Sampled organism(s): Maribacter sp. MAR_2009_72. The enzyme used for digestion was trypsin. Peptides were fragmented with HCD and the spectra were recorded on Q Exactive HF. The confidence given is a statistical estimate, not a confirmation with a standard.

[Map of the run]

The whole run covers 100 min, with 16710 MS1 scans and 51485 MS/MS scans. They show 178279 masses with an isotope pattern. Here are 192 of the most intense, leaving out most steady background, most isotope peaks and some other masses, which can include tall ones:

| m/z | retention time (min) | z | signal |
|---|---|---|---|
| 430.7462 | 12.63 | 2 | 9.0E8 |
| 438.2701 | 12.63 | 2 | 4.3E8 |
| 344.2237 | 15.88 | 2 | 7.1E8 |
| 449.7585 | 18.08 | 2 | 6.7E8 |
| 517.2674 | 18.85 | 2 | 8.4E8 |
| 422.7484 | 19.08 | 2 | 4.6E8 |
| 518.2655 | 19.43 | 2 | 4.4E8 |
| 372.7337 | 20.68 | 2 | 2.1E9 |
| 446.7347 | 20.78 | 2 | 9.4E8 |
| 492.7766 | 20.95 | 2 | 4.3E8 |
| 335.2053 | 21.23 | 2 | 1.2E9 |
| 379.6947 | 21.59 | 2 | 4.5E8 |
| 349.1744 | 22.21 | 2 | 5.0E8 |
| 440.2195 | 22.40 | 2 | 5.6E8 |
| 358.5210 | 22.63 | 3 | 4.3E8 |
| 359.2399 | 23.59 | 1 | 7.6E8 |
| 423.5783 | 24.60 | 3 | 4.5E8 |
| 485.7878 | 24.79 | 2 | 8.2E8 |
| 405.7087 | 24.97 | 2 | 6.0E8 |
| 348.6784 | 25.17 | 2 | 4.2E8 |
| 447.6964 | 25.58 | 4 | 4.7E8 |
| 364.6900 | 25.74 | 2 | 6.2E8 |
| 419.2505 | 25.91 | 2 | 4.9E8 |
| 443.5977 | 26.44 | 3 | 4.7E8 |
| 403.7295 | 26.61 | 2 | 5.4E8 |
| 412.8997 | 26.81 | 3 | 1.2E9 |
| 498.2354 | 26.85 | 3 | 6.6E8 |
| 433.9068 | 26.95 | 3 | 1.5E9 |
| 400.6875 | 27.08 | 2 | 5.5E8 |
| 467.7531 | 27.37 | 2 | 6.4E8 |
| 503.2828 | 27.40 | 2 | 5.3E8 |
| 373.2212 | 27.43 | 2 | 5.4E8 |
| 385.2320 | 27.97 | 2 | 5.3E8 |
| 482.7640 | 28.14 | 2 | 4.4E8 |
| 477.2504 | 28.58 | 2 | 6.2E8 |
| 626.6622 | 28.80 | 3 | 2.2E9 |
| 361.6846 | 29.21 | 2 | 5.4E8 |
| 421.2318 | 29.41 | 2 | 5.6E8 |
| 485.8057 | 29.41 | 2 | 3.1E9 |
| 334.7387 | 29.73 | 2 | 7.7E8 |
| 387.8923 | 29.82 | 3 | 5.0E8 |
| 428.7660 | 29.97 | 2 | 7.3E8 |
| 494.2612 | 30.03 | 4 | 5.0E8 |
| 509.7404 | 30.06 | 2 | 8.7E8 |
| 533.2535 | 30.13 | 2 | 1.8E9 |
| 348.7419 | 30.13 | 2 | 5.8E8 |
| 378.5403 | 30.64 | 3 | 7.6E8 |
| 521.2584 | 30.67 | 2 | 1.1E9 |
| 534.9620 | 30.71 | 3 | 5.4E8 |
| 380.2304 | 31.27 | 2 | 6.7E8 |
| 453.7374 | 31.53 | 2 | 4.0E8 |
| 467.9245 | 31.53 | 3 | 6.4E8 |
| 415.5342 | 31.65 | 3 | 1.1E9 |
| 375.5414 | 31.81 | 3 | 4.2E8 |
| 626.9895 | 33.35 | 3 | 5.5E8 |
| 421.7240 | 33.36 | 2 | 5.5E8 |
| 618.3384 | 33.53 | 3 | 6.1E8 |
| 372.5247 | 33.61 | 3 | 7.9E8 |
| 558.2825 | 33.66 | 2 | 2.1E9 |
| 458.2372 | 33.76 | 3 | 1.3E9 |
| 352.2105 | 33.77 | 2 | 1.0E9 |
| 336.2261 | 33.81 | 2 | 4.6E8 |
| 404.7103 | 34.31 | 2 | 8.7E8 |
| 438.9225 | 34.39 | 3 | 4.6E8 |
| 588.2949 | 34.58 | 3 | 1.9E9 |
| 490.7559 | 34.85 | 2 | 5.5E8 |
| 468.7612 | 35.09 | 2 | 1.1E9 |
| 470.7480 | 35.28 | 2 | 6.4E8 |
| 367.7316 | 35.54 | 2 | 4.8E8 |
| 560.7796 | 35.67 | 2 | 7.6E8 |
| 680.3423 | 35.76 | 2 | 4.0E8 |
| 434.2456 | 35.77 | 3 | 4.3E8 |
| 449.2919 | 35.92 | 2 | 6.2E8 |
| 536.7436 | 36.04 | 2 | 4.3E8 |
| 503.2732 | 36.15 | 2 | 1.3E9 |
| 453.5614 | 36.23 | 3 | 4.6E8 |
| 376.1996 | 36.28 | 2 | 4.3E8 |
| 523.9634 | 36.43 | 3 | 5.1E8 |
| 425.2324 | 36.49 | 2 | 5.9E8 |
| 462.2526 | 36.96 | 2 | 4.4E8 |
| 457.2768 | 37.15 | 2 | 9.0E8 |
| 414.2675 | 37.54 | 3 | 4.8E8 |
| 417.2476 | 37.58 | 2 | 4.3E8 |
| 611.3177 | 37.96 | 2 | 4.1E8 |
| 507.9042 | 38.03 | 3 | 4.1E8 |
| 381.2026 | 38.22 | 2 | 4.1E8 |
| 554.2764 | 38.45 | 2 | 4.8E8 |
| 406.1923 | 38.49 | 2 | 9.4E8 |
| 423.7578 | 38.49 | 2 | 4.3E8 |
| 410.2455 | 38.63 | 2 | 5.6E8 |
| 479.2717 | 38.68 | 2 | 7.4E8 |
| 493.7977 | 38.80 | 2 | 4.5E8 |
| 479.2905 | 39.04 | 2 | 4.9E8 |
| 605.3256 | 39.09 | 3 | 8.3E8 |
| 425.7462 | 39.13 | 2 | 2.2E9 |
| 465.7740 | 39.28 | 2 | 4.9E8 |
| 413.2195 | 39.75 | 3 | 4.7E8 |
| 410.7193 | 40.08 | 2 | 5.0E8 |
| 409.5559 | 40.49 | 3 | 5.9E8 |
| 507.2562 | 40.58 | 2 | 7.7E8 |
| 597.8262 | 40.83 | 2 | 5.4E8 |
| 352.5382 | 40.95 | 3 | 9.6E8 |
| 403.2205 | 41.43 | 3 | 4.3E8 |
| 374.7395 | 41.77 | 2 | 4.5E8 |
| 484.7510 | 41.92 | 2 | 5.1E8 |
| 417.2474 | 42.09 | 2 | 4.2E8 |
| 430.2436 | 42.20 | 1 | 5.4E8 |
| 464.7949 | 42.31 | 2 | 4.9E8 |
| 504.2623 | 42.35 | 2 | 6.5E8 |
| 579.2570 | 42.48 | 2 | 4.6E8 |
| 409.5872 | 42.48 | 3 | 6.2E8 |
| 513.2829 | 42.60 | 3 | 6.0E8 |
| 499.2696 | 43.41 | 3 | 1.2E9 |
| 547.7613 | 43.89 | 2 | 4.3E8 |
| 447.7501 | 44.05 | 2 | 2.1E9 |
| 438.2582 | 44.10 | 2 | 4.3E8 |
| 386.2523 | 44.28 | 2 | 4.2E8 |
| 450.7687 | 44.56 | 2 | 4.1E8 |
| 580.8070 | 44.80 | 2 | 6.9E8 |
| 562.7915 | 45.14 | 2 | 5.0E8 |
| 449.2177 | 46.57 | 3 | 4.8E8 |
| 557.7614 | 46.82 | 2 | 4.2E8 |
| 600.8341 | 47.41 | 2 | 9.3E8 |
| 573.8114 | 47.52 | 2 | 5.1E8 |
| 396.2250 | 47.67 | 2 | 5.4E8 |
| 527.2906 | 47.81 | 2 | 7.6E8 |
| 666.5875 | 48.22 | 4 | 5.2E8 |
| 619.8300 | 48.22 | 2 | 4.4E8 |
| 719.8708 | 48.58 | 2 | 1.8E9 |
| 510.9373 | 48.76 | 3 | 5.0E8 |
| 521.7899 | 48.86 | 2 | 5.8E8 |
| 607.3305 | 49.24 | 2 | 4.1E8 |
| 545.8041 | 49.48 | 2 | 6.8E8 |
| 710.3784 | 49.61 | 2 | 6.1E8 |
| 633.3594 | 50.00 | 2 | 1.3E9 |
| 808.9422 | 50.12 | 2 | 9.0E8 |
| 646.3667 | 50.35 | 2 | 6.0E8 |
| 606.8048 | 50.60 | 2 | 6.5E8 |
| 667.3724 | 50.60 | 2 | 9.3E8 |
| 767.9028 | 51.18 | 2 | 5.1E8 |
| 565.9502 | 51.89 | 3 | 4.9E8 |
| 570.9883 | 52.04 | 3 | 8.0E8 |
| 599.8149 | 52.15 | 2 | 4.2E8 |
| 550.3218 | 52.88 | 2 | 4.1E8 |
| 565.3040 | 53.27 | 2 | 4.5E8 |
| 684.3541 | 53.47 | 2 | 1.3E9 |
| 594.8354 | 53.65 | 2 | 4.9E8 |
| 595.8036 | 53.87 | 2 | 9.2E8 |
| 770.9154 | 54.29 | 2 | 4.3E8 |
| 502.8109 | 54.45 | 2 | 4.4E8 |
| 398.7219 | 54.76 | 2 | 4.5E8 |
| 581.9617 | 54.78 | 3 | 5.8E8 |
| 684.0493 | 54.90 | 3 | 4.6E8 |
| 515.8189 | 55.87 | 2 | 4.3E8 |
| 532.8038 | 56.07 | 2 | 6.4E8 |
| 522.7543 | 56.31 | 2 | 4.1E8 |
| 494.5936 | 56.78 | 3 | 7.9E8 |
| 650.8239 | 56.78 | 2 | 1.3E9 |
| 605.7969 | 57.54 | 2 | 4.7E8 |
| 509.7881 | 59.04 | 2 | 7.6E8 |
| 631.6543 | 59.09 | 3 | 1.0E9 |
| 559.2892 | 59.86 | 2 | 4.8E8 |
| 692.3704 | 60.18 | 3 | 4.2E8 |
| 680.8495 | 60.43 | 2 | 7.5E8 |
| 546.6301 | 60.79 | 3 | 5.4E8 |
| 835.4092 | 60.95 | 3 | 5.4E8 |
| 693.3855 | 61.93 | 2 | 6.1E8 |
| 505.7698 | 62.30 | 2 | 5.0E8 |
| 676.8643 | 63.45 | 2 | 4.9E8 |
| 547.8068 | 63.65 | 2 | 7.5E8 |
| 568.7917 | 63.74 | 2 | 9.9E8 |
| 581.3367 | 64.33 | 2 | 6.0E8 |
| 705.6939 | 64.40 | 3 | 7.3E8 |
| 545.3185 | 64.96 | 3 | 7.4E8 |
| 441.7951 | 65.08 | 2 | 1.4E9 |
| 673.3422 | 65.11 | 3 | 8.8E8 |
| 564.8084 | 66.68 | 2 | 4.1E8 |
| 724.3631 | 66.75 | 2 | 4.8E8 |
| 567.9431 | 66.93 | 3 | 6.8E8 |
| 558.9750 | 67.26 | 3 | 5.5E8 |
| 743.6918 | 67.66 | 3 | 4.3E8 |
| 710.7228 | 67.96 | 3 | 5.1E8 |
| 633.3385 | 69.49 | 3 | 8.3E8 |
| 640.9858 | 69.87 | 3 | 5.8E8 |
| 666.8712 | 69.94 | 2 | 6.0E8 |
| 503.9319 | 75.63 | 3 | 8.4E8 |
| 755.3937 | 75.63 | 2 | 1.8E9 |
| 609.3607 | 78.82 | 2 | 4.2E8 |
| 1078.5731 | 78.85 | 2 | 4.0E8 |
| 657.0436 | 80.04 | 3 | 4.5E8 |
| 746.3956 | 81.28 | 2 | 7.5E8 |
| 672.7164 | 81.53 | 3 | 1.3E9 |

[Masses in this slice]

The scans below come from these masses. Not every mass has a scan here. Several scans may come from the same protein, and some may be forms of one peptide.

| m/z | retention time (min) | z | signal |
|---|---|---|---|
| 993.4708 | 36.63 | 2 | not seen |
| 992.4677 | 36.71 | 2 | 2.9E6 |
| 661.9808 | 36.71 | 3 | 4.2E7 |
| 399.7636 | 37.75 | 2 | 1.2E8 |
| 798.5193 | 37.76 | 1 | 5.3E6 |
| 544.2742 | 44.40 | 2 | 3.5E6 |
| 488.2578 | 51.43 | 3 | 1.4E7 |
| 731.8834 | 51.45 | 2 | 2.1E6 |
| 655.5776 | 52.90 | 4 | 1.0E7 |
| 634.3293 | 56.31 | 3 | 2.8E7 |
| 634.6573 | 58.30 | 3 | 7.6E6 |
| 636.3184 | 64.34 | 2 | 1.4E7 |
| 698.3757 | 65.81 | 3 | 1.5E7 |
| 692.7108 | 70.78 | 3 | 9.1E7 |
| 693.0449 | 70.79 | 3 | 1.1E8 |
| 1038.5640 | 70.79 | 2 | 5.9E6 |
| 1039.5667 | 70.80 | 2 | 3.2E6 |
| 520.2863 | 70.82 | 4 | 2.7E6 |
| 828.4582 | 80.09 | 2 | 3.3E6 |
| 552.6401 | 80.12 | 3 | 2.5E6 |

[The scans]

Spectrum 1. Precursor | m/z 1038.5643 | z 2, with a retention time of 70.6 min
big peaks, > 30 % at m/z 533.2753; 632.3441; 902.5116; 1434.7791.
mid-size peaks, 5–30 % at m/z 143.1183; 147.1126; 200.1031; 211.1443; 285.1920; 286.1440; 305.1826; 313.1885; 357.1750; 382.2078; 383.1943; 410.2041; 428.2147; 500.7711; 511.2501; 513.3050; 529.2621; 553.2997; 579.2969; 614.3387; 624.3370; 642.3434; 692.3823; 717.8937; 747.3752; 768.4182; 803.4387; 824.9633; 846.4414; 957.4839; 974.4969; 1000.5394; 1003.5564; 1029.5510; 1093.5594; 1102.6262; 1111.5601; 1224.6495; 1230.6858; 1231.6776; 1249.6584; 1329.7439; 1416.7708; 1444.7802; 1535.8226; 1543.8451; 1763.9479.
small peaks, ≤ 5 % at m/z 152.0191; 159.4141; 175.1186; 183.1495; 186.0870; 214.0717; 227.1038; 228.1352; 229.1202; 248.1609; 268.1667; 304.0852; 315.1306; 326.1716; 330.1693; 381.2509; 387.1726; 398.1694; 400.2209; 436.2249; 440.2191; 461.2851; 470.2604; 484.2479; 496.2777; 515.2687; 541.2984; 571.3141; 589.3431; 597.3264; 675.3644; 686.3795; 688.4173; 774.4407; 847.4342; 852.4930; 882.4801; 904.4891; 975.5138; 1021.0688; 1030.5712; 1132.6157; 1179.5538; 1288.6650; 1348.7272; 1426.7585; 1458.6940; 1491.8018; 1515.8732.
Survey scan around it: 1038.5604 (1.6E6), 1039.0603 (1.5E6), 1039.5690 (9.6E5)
Best candidate: AAGIDLTPILHQVDVPMGTK
Conf.: very strong, 99%
Close rivals: none
Fragment assignments: y1 147.1126, internal PI-CO 183.1495, b3 200.1031, internal PI 211.1443, internal QV 228.1352, internal ID 229.1202, y2 248.1609, a4 285.1920, y3 305.1826, b4 313.1885, internal DLT 330.1693, internal AGID 357.1750, internal PMGT 387.1726, a5 400.2209, b5-H2O 410.2041, b5 428.2147, y4 436.2249, internal PILH 461.2851, a6 513.3050, y5-H2O 515.2687, y5 533.2753, b6 541.2984, internal PILHQ 589.3431, y6-H2O 614.3387, b7-H2O 624.3370, y6 632.3441, b7 642.3434, internal PILHQV 688.4173, y13++ 717.8937, y7 747.3752, y14++ 768.4182, y15++ 824.9633, y8 846.4414, b9 852.4930, y16++ 882.4801, y9 974.4969, precursor-H2O++ 1029.5510, y10-H2O 1093.5594, b11 1102.6262, y10 1111.5601, y11 1224.6495, b12 1230.6858, b13 1329.7439, y13-H2O 1416.7708, b14-H2O 1426.7585, y13 1434.7791, b14 1444.7802, y14 1535.8226, b15 1543.8451, y16 1763.9479

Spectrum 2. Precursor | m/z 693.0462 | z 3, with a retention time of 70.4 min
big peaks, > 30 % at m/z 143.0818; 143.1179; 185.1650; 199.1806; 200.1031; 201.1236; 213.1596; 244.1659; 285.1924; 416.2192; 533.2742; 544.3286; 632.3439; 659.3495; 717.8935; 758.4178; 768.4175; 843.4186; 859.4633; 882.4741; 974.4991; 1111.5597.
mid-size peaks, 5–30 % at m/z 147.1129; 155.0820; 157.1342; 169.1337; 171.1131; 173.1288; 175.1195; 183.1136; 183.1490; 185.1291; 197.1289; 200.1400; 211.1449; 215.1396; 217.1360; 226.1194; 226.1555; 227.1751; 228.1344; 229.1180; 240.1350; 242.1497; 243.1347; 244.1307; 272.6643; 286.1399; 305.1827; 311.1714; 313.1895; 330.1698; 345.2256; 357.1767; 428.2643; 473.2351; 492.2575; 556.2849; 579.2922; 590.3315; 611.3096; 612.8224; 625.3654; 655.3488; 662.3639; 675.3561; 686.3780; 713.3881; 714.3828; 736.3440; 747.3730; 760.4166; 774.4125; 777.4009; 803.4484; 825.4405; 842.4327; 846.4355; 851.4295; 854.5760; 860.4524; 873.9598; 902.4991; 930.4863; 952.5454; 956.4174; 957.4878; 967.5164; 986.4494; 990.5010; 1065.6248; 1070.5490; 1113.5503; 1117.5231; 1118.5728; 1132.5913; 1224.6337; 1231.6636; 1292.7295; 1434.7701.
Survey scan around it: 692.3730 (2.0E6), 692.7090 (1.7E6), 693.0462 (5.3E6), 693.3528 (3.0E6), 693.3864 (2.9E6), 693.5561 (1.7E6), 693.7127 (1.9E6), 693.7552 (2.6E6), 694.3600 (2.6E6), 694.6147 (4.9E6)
Best candidate: AAGIDLTPILHQVDVPMGTK via the M+1 peak
Conf.: very strong, 99%
Close rivals: none
Fragment assignments: b2 143.0818, y1 147.1129, b3 200.1031, internal AGI 242.1497, a4 285.1924, internal GID 286.1399, y3 305.1827, b4 313.1895, internal AGID 357.1767, y5 533.2742, y10++ 556.2849, y11++ 612.8224, y6 632.3439, b14-NH3++ 714.3828, y13++ 717.8935, y7 747.3730, y14++ 768.4175, y8 846.4355, y16-NH3++ 873.9598, y16++ 882.4741, y9 974.4991, y10 1111.5597, y11 1224.6337, y13 1434.7701

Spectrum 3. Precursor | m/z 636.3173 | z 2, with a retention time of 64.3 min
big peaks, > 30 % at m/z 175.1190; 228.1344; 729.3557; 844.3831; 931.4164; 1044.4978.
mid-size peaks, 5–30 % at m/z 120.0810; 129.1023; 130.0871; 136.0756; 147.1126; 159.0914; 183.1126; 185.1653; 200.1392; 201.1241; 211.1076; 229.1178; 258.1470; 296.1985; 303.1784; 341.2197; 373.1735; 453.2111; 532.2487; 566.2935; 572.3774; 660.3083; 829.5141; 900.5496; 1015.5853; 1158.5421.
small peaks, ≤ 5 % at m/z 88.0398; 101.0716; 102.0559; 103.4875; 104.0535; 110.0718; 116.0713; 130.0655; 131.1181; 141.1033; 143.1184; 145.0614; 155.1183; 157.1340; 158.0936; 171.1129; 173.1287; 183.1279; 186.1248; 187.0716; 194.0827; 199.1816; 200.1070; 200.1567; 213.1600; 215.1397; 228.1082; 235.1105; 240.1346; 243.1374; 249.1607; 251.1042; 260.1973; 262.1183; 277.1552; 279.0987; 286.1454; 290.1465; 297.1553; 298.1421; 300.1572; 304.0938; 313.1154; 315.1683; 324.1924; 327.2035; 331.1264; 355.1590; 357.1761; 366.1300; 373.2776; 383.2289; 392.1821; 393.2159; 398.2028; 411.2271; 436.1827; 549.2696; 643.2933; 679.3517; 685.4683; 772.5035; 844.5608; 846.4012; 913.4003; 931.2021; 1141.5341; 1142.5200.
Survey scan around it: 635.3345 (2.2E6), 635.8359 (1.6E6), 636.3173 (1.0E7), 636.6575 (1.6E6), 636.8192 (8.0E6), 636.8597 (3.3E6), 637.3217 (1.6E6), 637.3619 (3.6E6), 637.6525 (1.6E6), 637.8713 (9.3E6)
Best candidate: LNLSN(deam)YLYDR
Conf.: very strong, 99%
Close rivals: none
Fragment assignments: D immonium 88.0398, Y immonium 136.0756, y1-NH3 158.0936, internal LS-CO 173.1287, y1 175.1190, internal LS-H2O 183.1126, a2 200.1392, internal LS 201.1241, b2-NH3 211.1076, b2 228.1344, internal YL-CO 249.1607, internal N(deam)Y-CO 251.1042, internal YL 277.1552, internal N(deam)Y 279.0987, y2 290.1465, internal NLS-H2O 297.1553, internal NLS 315.1683, b3-NH3 324.1924, b3 341.2197, internal SN(deam)Y 366.1300, internal N(deam)YL 392.1821, b4-NH3 411.2271, y3-NH3 436.1827, y3 453.2111, y4-NH3 549.2696, y4 566.2935, y5 729.3557, y6 844.3831, y7-H2O 913.4003, y7 931.4164, y8 1044.4978, y9 1158.5421

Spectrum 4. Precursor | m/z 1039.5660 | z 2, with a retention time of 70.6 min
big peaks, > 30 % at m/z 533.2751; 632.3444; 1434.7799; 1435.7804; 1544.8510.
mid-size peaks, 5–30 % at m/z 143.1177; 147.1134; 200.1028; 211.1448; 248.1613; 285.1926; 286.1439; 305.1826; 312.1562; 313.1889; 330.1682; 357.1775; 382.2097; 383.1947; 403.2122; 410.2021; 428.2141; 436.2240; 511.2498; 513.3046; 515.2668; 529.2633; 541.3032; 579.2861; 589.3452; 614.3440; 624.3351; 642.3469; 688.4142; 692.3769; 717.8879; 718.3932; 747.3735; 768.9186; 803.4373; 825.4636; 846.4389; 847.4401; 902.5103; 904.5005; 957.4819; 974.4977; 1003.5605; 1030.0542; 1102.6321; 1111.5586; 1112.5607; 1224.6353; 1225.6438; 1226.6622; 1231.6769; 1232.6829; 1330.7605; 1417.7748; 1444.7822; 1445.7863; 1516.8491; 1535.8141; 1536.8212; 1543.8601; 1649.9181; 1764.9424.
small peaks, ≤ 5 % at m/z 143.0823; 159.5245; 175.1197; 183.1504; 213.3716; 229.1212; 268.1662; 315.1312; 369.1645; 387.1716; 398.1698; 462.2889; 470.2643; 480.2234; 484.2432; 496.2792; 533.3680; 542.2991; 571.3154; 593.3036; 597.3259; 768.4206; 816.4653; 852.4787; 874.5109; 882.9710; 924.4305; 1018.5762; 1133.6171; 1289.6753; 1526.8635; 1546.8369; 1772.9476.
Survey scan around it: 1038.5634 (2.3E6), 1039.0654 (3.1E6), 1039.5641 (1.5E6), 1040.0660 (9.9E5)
Best candidate: AAGIDLTPILHQVDVPMGTK via the M+2 peak
Conf.: very strong, 98%
Close rivals: none
Fragment assignments: b2 143.0823, y1 147.1134, b3 200.1028, y2 248.1613, a4 285.1926, y3 305.1826, internal DVP 312.1562, b4 313.1889, internal DLT 330.1682, internal AGID 357.1775, internal PMGT 387.1716, b5-H2O 410.2021, b5 428.2141, y4 436.2240, internal HQVD 480.2234, a6 513.3046, y5-H2O 515.2668, y5 533.2751, b6 541.3032, internal PILHQ 589.3452, b7-H2O 624.3351, y6 632.3444, b7 642.3469, internal PILHQV 688.4142, y13++ 717.8879, y13++ iso1 718.3932, y7 747.3735, y14++ 768.4206, y14++ iso1 768.9186, y8 846.4389, y8 iso1 847.4401, b9 852.4787, y9-NH3 957.4819, y9 974.4977, precursor-NH3++ 1030.0542, b11 1102.6321, y10 1111.5586, y10 iso1 1112.5607, y11 1224.6353, y11 iso1 1225.6438, y13 1434.7799, y13 iso1 1435.7804, b14 1444.7822, b14 iso1 1445.7863, y14 1535.8141, y14 iso1 1536.8212, b15 1543.8601, b15 iso1 1544.8510

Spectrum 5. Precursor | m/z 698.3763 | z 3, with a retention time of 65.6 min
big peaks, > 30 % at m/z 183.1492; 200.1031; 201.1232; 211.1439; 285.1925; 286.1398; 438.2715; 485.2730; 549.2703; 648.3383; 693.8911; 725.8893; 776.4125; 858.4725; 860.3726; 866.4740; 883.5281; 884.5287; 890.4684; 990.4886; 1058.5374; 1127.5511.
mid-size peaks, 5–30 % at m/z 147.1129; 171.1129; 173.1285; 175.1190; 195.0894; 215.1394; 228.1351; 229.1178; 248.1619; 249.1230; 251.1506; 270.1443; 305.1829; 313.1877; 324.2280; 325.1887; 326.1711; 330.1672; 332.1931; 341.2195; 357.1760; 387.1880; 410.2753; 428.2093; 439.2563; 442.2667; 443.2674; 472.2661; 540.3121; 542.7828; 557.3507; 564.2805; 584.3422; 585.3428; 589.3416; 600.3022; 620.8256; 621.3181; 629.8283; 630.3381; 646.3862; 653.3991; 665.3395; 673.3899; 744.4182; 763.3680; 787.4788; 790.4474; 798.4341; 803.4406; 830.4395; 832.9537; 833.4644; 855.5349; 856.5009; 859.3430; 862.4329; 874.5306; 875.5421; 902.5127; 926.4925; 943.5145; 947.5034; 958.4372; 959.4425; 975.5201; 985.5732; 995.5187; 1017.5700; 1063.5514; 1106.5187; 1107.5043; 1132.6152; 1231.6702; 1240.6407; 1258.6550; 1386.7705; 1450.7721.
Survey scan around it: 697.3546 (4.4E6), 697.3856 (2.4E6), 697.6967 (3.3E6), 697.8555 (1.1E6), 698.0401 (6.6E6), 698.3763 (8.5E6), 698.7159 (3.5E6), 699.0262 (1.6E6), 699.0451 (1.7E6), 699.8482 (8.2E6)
Best candidate: AAGIDLTPILHQVDVPM(ox)GTK via the M+1 peak
Conf.: very strong, 99%
Close rivals: none
Fragment assignments: y1 147.1129, b3 200.1031, y2 248.1619, a4 285.1925, internal GID 286.1398, y3 305.1829, b4 313.1877, internal PIL 324.2280, internal DLT 330.1672, internal AGID 357.1760, b5 428.2093, y5-CH4SO 485.2730, y5 549.2703, y10++ 564.2805, y6-CH4SO 584.3422, y6-CH4SO iso1 585.3428, internal PILHQ 589.3416, y11++ 620.8256, y6 648.3383, y13-CH4SO++ 693.8911, y13++ 725.8893, y14-CH4SO++ 744.4182, y7 763.3680, y14++ 776.4125, y8-CH4SO 798.4341, y15++ 832.9537, y16-CH4SO++ 858.4725, y8 862.4329, y16++ 890.4684, y9-CH4SO 926.4925, y18++ 975.5201, y9 990.4886, y10-CH4SO 1063.5514, y10 1127.5511, y11 1240.6407, y13-CH4SO 1386.7705, y13 1450.7721

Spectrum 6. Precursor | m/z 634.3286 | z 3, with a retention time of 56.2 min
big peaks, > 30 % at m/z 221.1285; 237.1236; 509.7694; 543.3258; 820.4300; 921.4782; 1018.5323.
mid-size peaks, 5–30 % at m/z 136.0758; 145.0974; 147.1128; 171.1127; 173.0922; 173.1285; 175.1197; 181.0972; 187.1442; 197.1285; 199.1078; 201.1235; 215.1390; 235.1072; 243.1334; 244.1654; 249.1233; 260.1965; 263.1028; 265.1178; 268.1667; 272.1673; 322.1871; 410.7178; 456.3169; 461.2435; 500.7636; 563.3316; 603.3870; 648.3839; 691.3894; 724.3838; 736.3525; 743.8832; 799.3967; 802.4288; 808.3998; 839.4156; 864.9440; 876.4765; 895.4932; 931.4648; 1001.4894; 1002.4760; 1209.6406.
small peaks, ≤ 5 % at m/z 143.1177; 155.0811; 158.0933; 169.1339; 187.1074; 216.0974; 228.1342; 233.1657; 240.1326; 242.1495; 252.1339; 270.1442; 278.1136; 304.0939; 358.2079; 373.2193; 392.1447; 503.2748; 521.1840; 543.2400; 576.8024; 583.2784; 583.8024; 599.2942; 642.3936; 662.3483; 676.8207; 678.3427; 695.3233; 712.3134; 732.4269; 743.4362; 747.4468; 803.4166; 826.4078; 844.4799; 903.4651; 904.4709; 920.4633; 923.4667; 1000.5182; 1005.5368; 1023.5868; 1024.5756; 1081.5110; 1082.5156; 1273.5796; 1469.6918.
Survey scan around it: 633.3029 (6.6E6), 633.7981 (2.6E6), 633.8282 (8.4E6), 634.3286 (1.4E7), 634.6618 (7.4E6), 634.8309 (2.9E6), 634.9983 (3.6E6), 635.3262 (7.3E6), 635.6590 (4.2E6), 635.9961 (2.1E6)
Best candidate: ATLEYNGEKYEFPVIK
Conf.: very strong, 99%
Close rivals: none
Fragment assignments: Y immonium 136.0758, a2 145.0974, y1 147.1128, b2-H2O 155.0811, b2 173.0922, y2 260.1965, b3-H2O 268.1667, y6-NH3++ 358.2079, y4 456.3169, y5 603.3870, y11++ 662.3483, y6 732.4269, y12++ 743.8832, y13-H2O++ 799.3967, y13++ 808.3998, y14++ 864.9440, y7 895.4932, y8 1023.5868, y10 1209.6406
Further peaks fit a co-eluting peptide: TFPTEGAGAIFR, 2+, precursor 633.83. Ions: y1 175.1197, b2 249.1233, y2 322.1871, y5 563.3316, y7 691.3894, y8 820.4300, y9 921.4782, y10 1018.5323

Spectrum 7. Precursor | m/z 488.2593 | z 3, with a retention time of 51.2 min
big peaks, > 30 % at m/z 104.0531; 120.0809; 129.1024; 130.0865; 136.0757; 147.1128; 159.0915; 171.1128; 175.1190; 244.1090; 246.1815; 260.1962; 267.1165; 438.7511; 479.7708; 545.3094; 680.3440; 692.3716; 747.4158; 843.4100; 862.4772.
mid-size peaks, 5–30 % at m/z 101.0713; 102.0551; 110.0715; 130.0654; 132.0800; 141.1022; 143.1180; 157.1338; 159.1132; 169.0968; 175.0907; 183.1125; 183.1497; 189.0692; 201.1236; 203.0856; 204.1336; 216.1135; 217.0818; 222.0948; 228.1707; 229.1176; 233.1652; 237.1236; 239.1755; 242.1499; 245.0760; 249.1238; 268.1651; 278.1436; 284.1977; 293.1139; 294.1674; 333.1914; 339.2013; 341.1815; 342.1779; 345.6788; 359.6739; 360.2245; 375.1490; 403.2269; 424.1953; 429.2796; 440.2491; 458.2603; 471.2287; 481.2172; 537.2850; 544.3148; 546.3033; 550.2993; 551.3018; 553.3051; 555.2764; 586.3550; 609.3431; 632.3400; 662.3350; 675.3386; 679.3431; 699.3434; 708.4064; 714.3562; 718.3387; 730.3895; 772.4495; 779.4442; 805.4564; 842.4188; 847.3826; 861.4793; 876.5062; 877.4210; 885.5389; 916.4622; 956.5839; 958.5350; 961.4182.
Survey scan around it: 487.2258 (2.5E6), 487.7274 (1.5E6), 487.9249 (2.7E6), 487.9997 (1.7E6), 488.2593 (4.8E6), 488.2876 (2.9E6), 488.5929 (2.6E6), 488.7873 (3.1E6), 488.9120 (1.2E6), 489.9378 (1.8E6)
Best candidate: LDEFPTKGWEIK
Conf.: very strong, 99%
Close rivals: none
Fragment assignments: E immonium 102.0551, F immonium 120.0809, y1-H2O 129.1024, y1-NH3 130.0865, y1 147.1128, W immonium 159.0915, a2 201.1236, b2 229.1176, y2 260.1962, y8++ 479.7708, y9++ 553.3051, y5 632.3400, y11++ 675.3386, y7 861.4793, y8 958.5350

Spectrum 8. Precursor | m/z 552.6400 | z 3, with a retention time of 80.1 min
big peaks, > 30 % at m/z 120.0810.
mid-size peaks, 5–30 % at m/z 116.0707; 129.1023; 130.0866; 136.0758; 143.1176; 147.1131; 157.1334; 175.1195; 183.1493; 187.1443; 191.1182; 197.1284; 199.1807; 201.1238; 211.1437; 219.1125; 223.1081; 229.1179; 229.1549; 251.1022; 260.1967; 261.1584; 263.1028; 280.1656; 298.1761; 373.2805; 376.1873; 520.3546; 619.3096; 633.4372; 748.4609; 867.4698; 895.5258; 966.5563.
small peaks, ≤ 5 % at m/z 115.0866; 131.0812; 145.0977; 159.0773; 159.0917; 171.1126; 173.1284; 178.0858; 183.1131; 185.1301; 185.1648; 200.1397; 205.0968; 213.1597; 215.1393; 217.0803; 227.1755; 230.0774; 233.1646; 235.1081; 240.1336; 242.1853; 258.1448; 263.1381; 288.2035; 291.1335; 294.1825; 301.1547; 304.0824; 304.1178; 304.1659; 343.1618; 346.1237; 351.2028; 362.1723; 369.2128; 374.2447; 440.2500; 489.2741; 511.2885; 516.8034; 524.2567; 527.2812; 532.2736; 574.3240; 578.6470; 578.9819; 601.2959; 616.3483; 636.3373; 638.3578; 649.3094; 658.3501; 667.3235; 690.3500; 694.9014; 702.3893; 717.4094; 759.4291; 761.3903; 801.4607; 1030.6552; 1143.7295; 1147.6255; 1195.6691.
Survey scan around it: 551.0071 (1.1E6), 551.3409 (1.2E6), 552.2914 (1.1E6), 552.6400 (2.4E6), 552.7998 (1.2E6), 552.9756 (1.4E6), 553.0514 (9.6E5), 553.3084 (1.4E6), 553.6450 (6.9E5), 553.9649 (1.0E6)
Best candidate: YSPISAAAFDLFILK
Conf.: very strong, 99%
Close rivals: none
Fragment assignments: F immonium 120.0810, y1-H2O 129.1023, y1-NH3 130.0866, internal SA-CO 131.0812, Y immonium 136.0758, y1 147.1131, internal SA 159.0773, internal IS-CO 173.1284, internal IS-H2O 183.1131, internal PI-CO 183.1493, y3++ 187.1443, internal AF-CO 191.1182, internal IL-CO 199.1807, internal IS 201.1238, internal PI 211.1437, internal AF 219.1125, a2 223.1081, internal IL 227.1755, internal DL 229.1179, internal LF-CO 233.1646, internal FD-CO 235.1081, y2-H2O 242.1853, b2 251.1022, y2 260.1967, internal LF 261.1584, internal FD 263.1028, internal SPI-H2O 280.1656, internal SPI 298.1761, internal PISA 369.2128, y3 373.2805, internal LFI 374.2447, internal FDL 376.1873, internal PISAA 440.2500, internal DLFI 489.2741, internal PISAAA 511.2885, y4 520.3546, b6-H2O 601.2959, b6 619.3096, y5 633.4372, b7 690.3500, y13-NH3++ 694.9014, y6 748.4609, b8 761.3903, y7 895.5258, y8 966.5563, y11 1195.6691

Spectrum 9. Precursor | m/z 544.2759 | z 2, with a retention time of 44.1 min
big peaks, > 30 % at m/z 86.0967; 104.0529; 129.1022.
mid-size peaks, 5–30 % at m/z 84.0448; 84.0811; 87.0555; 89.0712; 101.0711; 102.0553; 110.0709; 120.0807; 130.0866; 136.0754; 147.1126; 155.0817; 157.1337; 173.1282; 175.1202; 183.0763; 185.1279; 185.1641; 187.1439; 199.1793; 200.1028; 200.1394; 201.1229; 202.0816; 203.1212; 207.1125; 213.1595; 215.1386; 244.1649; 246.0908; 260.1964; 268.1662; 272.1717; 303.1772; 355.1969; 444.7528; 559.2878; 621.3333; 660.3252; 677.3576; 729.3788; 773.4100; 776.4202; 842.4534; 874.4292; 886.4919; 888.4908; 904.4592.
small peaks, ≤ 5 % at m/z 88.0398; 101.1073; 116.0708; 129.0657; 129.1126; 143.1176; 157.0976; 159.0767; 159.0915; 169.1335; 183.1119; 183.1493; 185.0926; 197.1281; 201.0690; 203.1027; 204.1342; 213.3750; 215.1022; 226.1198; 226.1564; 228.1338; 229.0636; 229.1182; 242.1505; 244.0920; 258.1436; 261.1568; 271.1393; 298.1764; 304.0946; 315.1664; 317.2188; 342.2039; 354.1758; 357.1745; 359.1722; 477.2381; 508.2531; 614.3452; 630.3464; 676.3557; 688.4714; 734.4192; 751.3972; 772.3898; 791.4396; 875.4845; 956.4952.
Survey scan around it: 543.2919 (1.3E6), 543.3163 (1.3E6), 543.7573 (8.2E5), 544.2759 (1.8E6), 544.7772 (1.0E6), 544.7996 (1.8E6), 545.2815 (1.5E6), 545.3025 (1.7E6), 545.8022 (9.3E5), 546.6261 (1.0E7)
Best candidate: MNIDQLEPK
Conf.: very strong, 99%
Close rivals: none
Fragment assignments: E-H2O immonium 84.0448, K-NH3 immonium 84.0811, L/I immonium 86.0967, N immonium 87.0555, D immonium 88.0398, Q immonium 101.0711, K immonium 101.1073, E immonium 102.0553, M immonium 104.0529, y1-H2O 129.1022, y1-NH3 130.0866, y1 147.1126, b2-NH3 229.0636, y2 244.1649, b2 246.0908, y3-H2O 355.1969, internal IDQ 357.1745, b3 359.1722, y5 614.3452, y6 729.3788, y7 842.4534, y8 956.4952

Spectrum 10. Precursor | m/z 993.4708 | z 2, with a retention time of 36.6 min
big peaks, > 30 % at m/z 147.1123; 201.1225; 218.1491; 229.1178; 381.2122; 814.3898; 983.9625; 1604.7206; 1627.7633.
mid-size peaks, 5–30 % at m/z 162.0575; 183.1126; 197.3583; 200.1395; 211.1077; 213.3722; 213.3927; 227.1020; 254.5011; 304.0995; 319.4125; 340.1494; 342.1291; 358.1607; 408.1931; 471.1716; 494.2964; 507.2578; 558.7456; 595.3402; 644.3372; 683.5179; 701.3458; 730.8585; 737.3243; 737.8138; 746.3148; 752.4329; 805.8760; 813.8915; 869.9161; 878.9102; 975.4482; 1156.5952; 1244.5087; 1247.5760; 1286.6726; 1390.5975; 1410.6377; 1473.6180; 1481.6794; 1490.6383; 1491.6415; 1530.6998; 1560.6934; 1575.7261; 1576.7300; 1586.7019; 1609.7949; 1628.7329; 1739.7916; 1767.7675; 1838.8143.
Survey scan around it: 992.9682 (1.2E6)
Best candidate: EVEPEDEN(deam)RYQTIYAK via the M+1 peak
Conf.: moderate, 70%
Close rivals: EVEPEDENRYQ(deam)TIYAK via the M+1 peak (very weak, 20%)
Fragment assignments for the leading candidate: y1 147.1123, y2-H2O 200.1395, a2 201.1225, b2-H2O 211.1077, y2 218.1491, internal EP 227.1020, b2 229.1178, b3-H2O 340.1494, internal PED 342.1291, b3 358.1607, y3 381.2122, internal EPED 471.1716, y4 494.2964, y5 595.3402, y11++ 701.3458, b12-H2O++ 737.3243, b12-NH3++ 737.8138, b12++ 746.3148, y13-NH3++ 805.8760, y13++ 814.3898, y14-H2O++ 869.9161, y14++ 878.9102, precursor-H2O++ 983.9625, b10-H2O 1244.5087, b11 1390.5975, b12-H2O 1473.6180, b12 1491.6415, y12 1530.6998, b13-H2O 1586.7019, b13 1604.7206, y13 1627.7633, y14-NH3 1739.7916, b14 1767.7675, b15 1838.8143

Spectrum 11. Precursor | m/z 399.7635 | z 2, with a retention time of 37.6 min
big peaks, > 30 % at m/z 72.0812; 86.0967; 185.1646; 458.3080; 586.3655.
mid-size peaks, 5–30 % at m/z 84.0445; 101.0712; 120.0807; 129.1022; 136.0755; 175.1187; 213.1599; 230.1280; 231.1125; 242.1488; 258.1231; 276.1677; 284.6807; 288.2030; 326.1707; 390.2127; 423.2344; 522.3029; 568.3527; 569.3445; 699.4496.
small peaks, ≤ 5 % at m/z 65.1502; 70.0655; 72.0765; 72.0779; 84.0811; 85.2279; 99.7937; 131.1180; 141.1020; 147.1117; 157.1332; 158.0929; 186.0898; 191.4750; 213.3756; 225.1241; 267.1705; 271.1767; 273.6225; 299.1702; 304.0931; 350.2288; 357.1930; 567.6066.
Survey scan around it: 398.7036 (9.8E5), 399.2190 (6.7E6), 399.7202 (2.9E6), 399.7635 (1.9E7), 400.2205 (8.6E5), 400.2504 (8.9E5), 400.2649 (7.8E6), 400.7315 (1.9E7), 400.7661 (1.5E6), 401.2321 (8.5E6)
Best candidate: VLQGLIR
Conf.: very strong, 98%
Close rivals: none
Fragment assignments: V immonium 72.0812, Q-NH3 immonium 84.0445, L/I immonium 86.0967, Q immonium 101.0712, y1-NH3 158.0929, y1 175.1187, a2 185.1646, b2 213.1599, internal LQ 242.1488, y2-NH3 271.1767, y2 288.2030, internal LQG 299.1702, y6++ 350.2288, y4 458.3080, y5-NH3 569.3445, y5 586.3655, y6 699.4496

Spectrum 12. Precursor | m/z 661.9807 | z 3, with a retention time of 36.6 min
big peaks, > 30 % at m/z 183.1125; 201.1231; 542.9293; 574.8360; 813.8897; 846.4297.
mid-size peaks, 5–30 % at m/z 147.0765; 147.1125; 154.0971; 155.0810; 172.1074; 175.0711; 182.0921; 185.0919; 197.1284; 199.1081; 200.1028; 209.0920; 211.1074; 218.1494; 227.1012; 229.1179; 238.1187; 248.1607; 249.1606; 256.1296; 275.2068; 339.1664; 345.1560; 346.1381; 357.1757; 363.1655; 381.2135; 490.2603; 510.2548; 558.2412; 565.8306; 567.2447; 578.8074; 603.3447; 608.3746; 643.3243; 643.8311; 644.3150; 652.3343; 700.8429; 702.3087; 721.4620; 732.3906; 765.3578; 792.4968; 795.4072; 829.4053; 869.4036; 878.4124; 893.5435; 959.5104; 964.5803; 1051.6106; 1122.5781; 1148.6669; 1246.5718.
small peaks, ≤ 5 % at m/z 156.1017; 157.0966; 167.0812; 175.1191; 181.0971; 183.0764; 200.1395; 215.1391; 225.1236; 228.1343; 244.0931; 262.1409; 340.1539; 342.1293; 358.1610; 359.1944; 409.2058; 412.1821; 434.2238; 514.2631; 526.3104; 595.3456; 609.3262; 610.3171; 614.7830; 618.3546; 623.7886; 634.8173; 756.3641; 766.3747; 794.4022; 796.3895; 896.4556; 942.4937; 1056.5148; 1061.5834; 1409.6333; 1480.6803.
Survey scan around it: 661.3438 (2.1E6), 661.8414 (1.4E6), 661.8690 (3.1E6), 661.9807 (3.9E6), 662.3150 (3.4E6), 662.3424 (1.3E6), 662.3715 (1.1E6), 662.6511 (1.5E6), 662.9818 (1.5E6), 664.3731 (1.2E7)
Best candidate: EVEPEDENRYQTIYAK
Conf.: very strong, 99%
Close rivals: none
Fragment assignments: y1 147.1125, y2-H2O 200.1395, a2 201.1231, b2-H2O 211.1074, y2 218.1494, b2 229.1179, internal PED 342.1293, b3 358.1610, y3 381.2135, y13+++ 542.9293, y9++ 578.8074, y5 595.3456, y10-NH3++ 634.8173, y10++ 643.3243, y10++ iso1 643.8311, y11++ 700.8429, y12-H2O++ 756.3641, y12++ 765.3578, y13++ 813.8897, y14-H2O++ 869.4036, y14++ 878.4124
Further peaks fit a co-eluting peptide: SSPSATALSFVKK, 2+, precursor 661.87. Ions: b2 175.0711, y2 275.2068, y5 608.3746, y6 721.4620, y7 792.4968, y8 893.5435, y9 964.5803, y10 1051.6106, y11 1148.6669

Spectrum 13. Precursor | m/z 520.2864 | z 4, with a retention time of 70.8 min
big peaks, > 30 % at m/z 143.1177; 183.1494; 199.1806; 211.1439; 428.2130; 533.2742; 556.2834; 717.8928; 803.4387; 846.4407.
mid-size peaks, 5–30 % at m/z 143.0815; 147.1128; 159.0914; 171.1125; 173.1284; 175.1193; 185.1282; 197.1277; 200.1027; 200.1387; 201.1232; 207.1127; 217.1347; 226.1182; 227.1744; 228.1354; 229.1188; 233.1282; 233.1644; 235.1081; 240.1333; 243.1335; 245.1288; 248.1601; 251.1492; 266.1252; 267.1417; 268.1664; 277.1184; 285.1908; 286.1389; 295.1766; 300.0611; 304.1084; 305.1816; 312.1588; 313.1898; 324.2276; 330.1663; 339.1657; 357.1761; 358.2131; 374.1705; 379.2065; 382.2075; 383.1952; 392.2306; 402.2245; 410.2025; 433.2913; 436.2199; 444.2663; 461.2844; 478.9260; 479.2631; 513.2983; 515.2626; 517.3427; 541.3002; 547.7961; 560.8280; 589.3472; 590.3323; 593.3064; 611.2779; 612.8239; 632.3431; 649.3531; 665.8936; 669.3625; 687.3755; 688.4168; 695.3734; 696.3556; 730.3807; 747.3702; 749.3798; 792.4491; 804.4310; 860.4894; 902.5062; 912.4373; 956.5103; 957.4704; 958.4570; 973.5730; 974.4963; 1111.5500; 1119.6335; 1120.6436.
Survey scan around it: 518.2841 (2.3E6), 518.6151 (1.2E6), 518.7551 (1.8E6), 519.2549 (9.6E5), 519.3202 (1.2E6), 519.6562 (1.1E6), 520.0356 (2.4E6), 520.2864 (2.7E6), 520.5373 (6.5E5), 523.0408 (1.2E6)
Best candidate: AAGIDLTPILHQVDVPMGTK via the M+2 peak
Conf.: very strong, 99%
Close rivals: none
Fragment assignments: b2 143.0815, y1 147.1128, b3 200.1027, y2 248.1601, y5++ 267.1417, a4 285.1908, internal GID 286.1389, b4-H2O 295.1766, y3 305.1816, b4 313.1898, internal PIL 324.2276, internal DLT 330.1663, internal AGID 357.1761, internal LHQ 379.2065, b5-H2O 410.2025, b5 428.2130, y4 436.2199, internal PILH 461.2844, y13+++ 478.9260, y13+++ iso1 479.2631, y5-H2O 515.2626, y5 533.2742, b6 541.3002, y10++ 556.2834, internal PILHQ 589.3472, y11++ 612.8239, y6 632.3431, y12++ 669.3625, internal PILHQV 688.4168, y13++ 717.8928, y7 747.3702, y8 846.4407, b19-H2O++ 956.5103, y9-NH3 957.4704, y9 974.4963, y10 1111.5500

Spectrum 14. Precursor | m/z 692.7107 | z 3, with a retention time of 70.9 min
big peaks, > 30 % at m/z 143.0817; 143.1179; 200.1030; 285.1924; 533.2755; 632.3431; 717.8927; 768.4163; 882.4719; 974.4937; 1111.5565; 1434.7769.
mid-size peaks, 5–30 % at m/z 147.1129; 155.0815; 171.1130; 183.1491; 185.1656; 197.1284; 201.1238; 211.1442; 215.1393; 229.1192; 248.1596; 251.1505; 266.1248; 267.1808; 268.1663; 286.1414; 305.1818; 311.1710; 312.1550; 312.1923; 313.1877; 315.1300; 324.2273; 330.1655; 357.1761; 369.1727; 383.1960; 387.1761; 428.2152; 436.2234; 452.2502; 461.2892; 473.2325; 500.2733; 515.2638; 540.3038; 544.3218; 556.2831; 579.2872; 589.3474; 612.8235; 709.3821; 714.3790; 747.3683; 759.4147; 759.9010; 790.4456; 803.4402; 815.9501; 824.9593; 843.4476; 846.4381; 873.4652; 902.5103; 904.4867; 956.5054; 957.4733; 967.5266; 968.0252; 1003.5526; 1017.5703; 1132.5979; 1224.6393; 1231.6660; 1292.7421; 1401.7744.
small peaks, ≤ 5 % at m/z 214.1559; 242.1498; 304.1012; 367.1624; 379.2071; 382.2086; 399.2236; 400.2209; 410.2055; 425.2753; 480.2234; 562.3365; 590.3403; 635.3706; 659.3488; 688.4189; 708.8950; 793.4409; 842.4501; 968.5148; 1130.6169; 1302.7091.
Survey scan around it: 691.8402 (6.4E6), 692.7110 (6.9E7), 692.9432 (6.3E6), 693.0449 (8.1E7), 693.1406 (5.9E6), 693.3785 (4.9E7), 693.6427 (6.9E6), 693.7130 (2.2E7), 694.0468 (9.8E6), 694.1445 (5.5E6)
Same neutral mass as scan 1, at another charge and at about the same time. Recurring here: scan 1's y9, y10, y11, y13, y13++, y14++, y15++ and y16++.
Best candidate: AAGIDLTPILHQVDVPMGTK
Conf.: very strong, 99%
Close rivals: none
Fragment assignments: b2 143.0817, internal GI-CO 143.1179, y1 147.1129, internal GI 171.1130, internal PI-CO 183.1491, internal VP 197.1284, b3 200.1030, internal ID-CO 201.1238, internal PI 211.1442, internal LT 215.1393, internal ID 229.1192, internal AGI 242.1498, y2 248.1596, internal LH 251.1505, internal HQ 266.1248, a4 285.1924, internal GID 286.1414, y3 305.1818, internal DVP 312.1550, internal LTP 312.1923, b4 313.1877, internal PIL 324.2273, internal DLT 330.1655, internal AGID 357.1761, internal LHQ 379.2071, internal GIDL 399.2236, a5 400.2209, b5-H2O 410.2055, internal LTPI 425.2753, b5 428.2152, y4 436.2234, internal PILH 461.2892, internal HQVD 480.2234, y5-H2O 515.2638, y5 533.2755, y10++ 556.2831, internal PILHQ 589.3474, y11++ 612.8235, y6 632.3431, internal PILHQV 688.4189, y13-NH3++ 709.3821, b14-NH3++ 714.3790, y13++ 717.8927, y7 747.3683, y14-H2O++ 759.4147, y14-NH3++ 759.9010, y14++ 768.4163, y15-H2O++ 815.9501, y15++ 824.9593, y8 846.4381, y16-H2O++ 873.4652, y16++ 882.4719, y9-NH3 957.4733, y18++ 967.5266, y18++ iso1 968.0252, y9 974.4937, y10 1111.5565, y11 1224.6393, y13 1434.7769

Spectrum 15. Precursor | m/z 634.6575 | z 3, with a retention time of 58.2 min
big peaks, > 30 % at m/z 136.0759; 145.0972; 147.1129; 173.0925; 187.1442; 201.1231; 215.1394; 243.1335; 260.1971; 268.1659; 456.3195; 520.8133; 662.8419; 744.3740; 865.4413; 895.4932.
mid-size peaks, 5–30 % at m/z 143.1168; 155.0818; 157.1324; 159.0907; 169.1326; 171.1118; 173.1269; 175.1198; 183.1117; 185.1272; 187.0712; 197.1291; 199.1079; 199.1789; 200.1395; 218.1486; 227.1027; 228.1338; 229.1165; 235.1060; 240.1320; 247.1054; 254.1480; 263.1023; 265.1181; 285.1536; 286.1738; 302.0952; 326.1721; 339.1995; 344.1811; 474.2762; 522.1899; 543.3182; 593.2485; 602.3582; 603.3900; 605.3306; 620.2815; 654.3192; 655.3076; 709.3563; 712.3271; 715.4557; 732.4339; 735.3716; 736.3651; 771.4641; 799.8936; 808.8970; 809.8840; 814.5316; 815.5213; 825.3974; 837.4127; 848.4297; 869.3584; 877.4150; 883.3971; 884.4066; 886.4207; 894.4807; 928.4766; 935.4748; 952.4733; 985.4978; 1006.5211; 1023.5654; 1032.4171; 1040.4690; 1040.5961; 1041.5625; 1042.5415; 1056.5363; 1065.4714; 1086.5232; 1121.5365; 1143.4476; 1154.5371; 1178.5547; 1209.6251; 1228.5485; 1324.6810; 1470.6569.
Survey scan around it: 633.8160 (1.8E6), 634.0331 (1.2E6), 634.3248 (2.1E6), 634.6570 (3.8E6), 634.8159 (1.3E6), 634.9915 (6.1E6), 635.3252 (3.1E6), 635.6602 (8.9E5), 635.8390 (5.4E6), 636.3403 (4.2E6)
Relative to scan 6, the neutral mass is about 0.99 Da heavier. Shared peaks include scan 6's b2, y1, y2, y4, y5, y6 and y7. Shifted by that mass, divided by the ion's charge: that scan's y11++ to 662.8419, y12++ to 744.3740, y13++ to 808.8970, y14++ to 865.4413.
Best candidate: ATLEYN(deam)GEKYEFPVIK
Conf.: very strong, 99%
Close rivals: none
Fragment assignments: Y immonium 136.0759, a2 145.0972, y1 147.1129, b2-H2O 155.0818, b2 173.0925, y2 260.1971, b3-H2O 268.1659, b3 286.1738, internal TLE-H2O 326.1721, internal TLE 344.1811, y4 456.3195, y5 603.3900, y10++ 605.3306, y11++ 662.8419, y6 732.4339, y12-H2O++ 735.3716, y12++ 744.3740, y13-H2O++ 799.8936, y13++ 808.8970, y14++ 865.4413, y7 895.4932, y11 1324.6810

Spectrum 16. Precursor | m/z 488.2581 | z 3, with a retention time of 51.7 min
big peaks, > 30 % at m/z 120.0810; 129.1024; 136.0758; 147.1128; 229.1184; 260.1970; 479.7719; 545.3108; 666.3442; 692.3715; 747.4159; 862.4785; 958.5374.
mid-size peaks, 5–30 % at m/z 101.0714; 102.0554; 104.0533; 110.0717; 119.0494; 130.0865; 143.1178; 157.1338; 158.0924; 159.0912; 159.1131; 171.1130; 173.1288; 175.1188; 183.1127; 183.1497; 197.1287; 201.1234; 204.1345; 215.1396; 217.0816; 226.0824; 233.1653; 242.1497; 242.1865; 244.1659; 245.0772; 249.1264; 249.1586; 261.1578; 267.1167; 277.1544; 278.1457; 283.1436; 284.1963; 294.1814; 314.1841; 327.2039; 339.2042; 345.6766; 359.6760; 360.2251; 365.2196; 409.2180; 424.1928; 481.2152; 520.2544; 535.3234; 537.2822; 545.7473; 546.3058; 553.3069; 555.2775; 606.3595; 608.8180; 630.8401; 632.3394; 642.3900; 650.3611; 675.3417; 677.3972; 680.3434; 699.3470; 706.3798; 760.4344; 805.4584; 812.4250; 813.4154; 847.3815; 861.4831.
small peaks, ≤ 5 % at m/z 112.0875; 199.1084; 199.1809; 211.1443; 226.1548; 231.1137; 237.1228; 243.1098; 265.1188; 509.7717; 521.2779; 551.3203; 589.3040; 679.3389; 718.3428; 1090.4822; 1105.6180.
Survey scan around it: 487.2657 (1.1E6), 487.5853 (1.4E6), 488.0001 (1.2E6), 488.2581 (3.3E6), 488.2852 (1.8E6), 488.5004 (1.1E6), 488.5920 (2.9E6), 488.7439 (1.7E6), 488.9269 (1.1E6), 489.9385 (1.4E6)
The same precursor as scan 7. The peaks in common include that scan's y1, y2, y5, y7, y8, y8++, y9++ and y11++.
Best candidate: LDEFPTKGWEIK
Conf.: very strong, 99%
Close rivals: none
Fragment assignments: E immonium 102.0554, F immonium 120.0810, y1-H2O 129.1024, y1-NH3 130.0865, y1 147.1128, W immonium 159.0912, a2 201.1234, b2 229.1184, y2-H2O 242.1865, y2 260.1970, internal PTK 327.2039, y8++ 479.7719, y9++ 553.3069, y10-H2O++ 608.8180, y5 632.3394, y11++ 675.3417, internal PTKGWE 699.3470, y6 760.4344, b7-H2O 813.4154, y7 861.4831, y8 958.5374

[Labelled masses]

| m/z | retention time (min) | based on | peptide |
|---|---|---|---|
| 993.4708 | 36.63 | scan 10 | EVEPEDEN(deam)RYQTIYAK via the M+1 peak (uncertain) |
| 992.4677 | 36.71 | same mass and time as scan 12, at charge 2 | EVEPEDENRYQTIYAK |
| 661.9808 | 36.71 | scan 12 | EVEPEDENRYQTIYAK |
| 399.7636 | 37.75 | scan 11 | VLQGLIR |
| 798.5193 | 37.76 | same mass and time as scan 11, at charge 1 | VLQGLIR |
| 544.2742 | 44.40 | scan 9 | MNIDQLEPK |
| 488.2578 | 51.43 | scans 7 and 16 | LDEFPTKGWEIK |
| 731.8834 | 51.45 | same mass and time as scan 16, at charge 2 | LDEFPTKGWEIK |
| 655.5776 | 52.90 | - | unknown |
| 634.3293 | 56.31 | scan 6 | ATLEYNGEKYEFPVIK |
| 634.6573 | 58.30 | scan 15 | ATLEYN(deam)GEKYEFPVIK |
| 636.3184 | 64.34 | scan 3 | LNLSN(deam)YLYDR |
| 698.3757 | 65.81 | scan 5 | AAGIDLTPILHQVDVPM(ox)GTK via the M+1 peak |
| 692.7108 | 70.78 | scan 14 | AAGIDLTPILHQVDVPMGTK |
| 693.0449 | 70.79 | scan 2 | AAGIDLTPILHQVDVPMGTK via the M+1 peak |
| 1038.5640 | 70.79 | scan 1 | AAGIDLTPILHQVDVPMGTK |
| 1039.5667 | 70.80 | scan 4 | AAGIDLTPILHQVDVPMGTK via the M+2 peak |
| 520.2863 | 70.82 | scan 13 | AAGIDLTPILHQVDVPMGTK via the M+2 peak |
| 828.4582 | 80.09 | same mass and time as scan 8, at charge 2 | YSPISAAAFDLFILK |
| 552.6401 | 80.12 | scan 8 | YSPISAAAFDLFILK |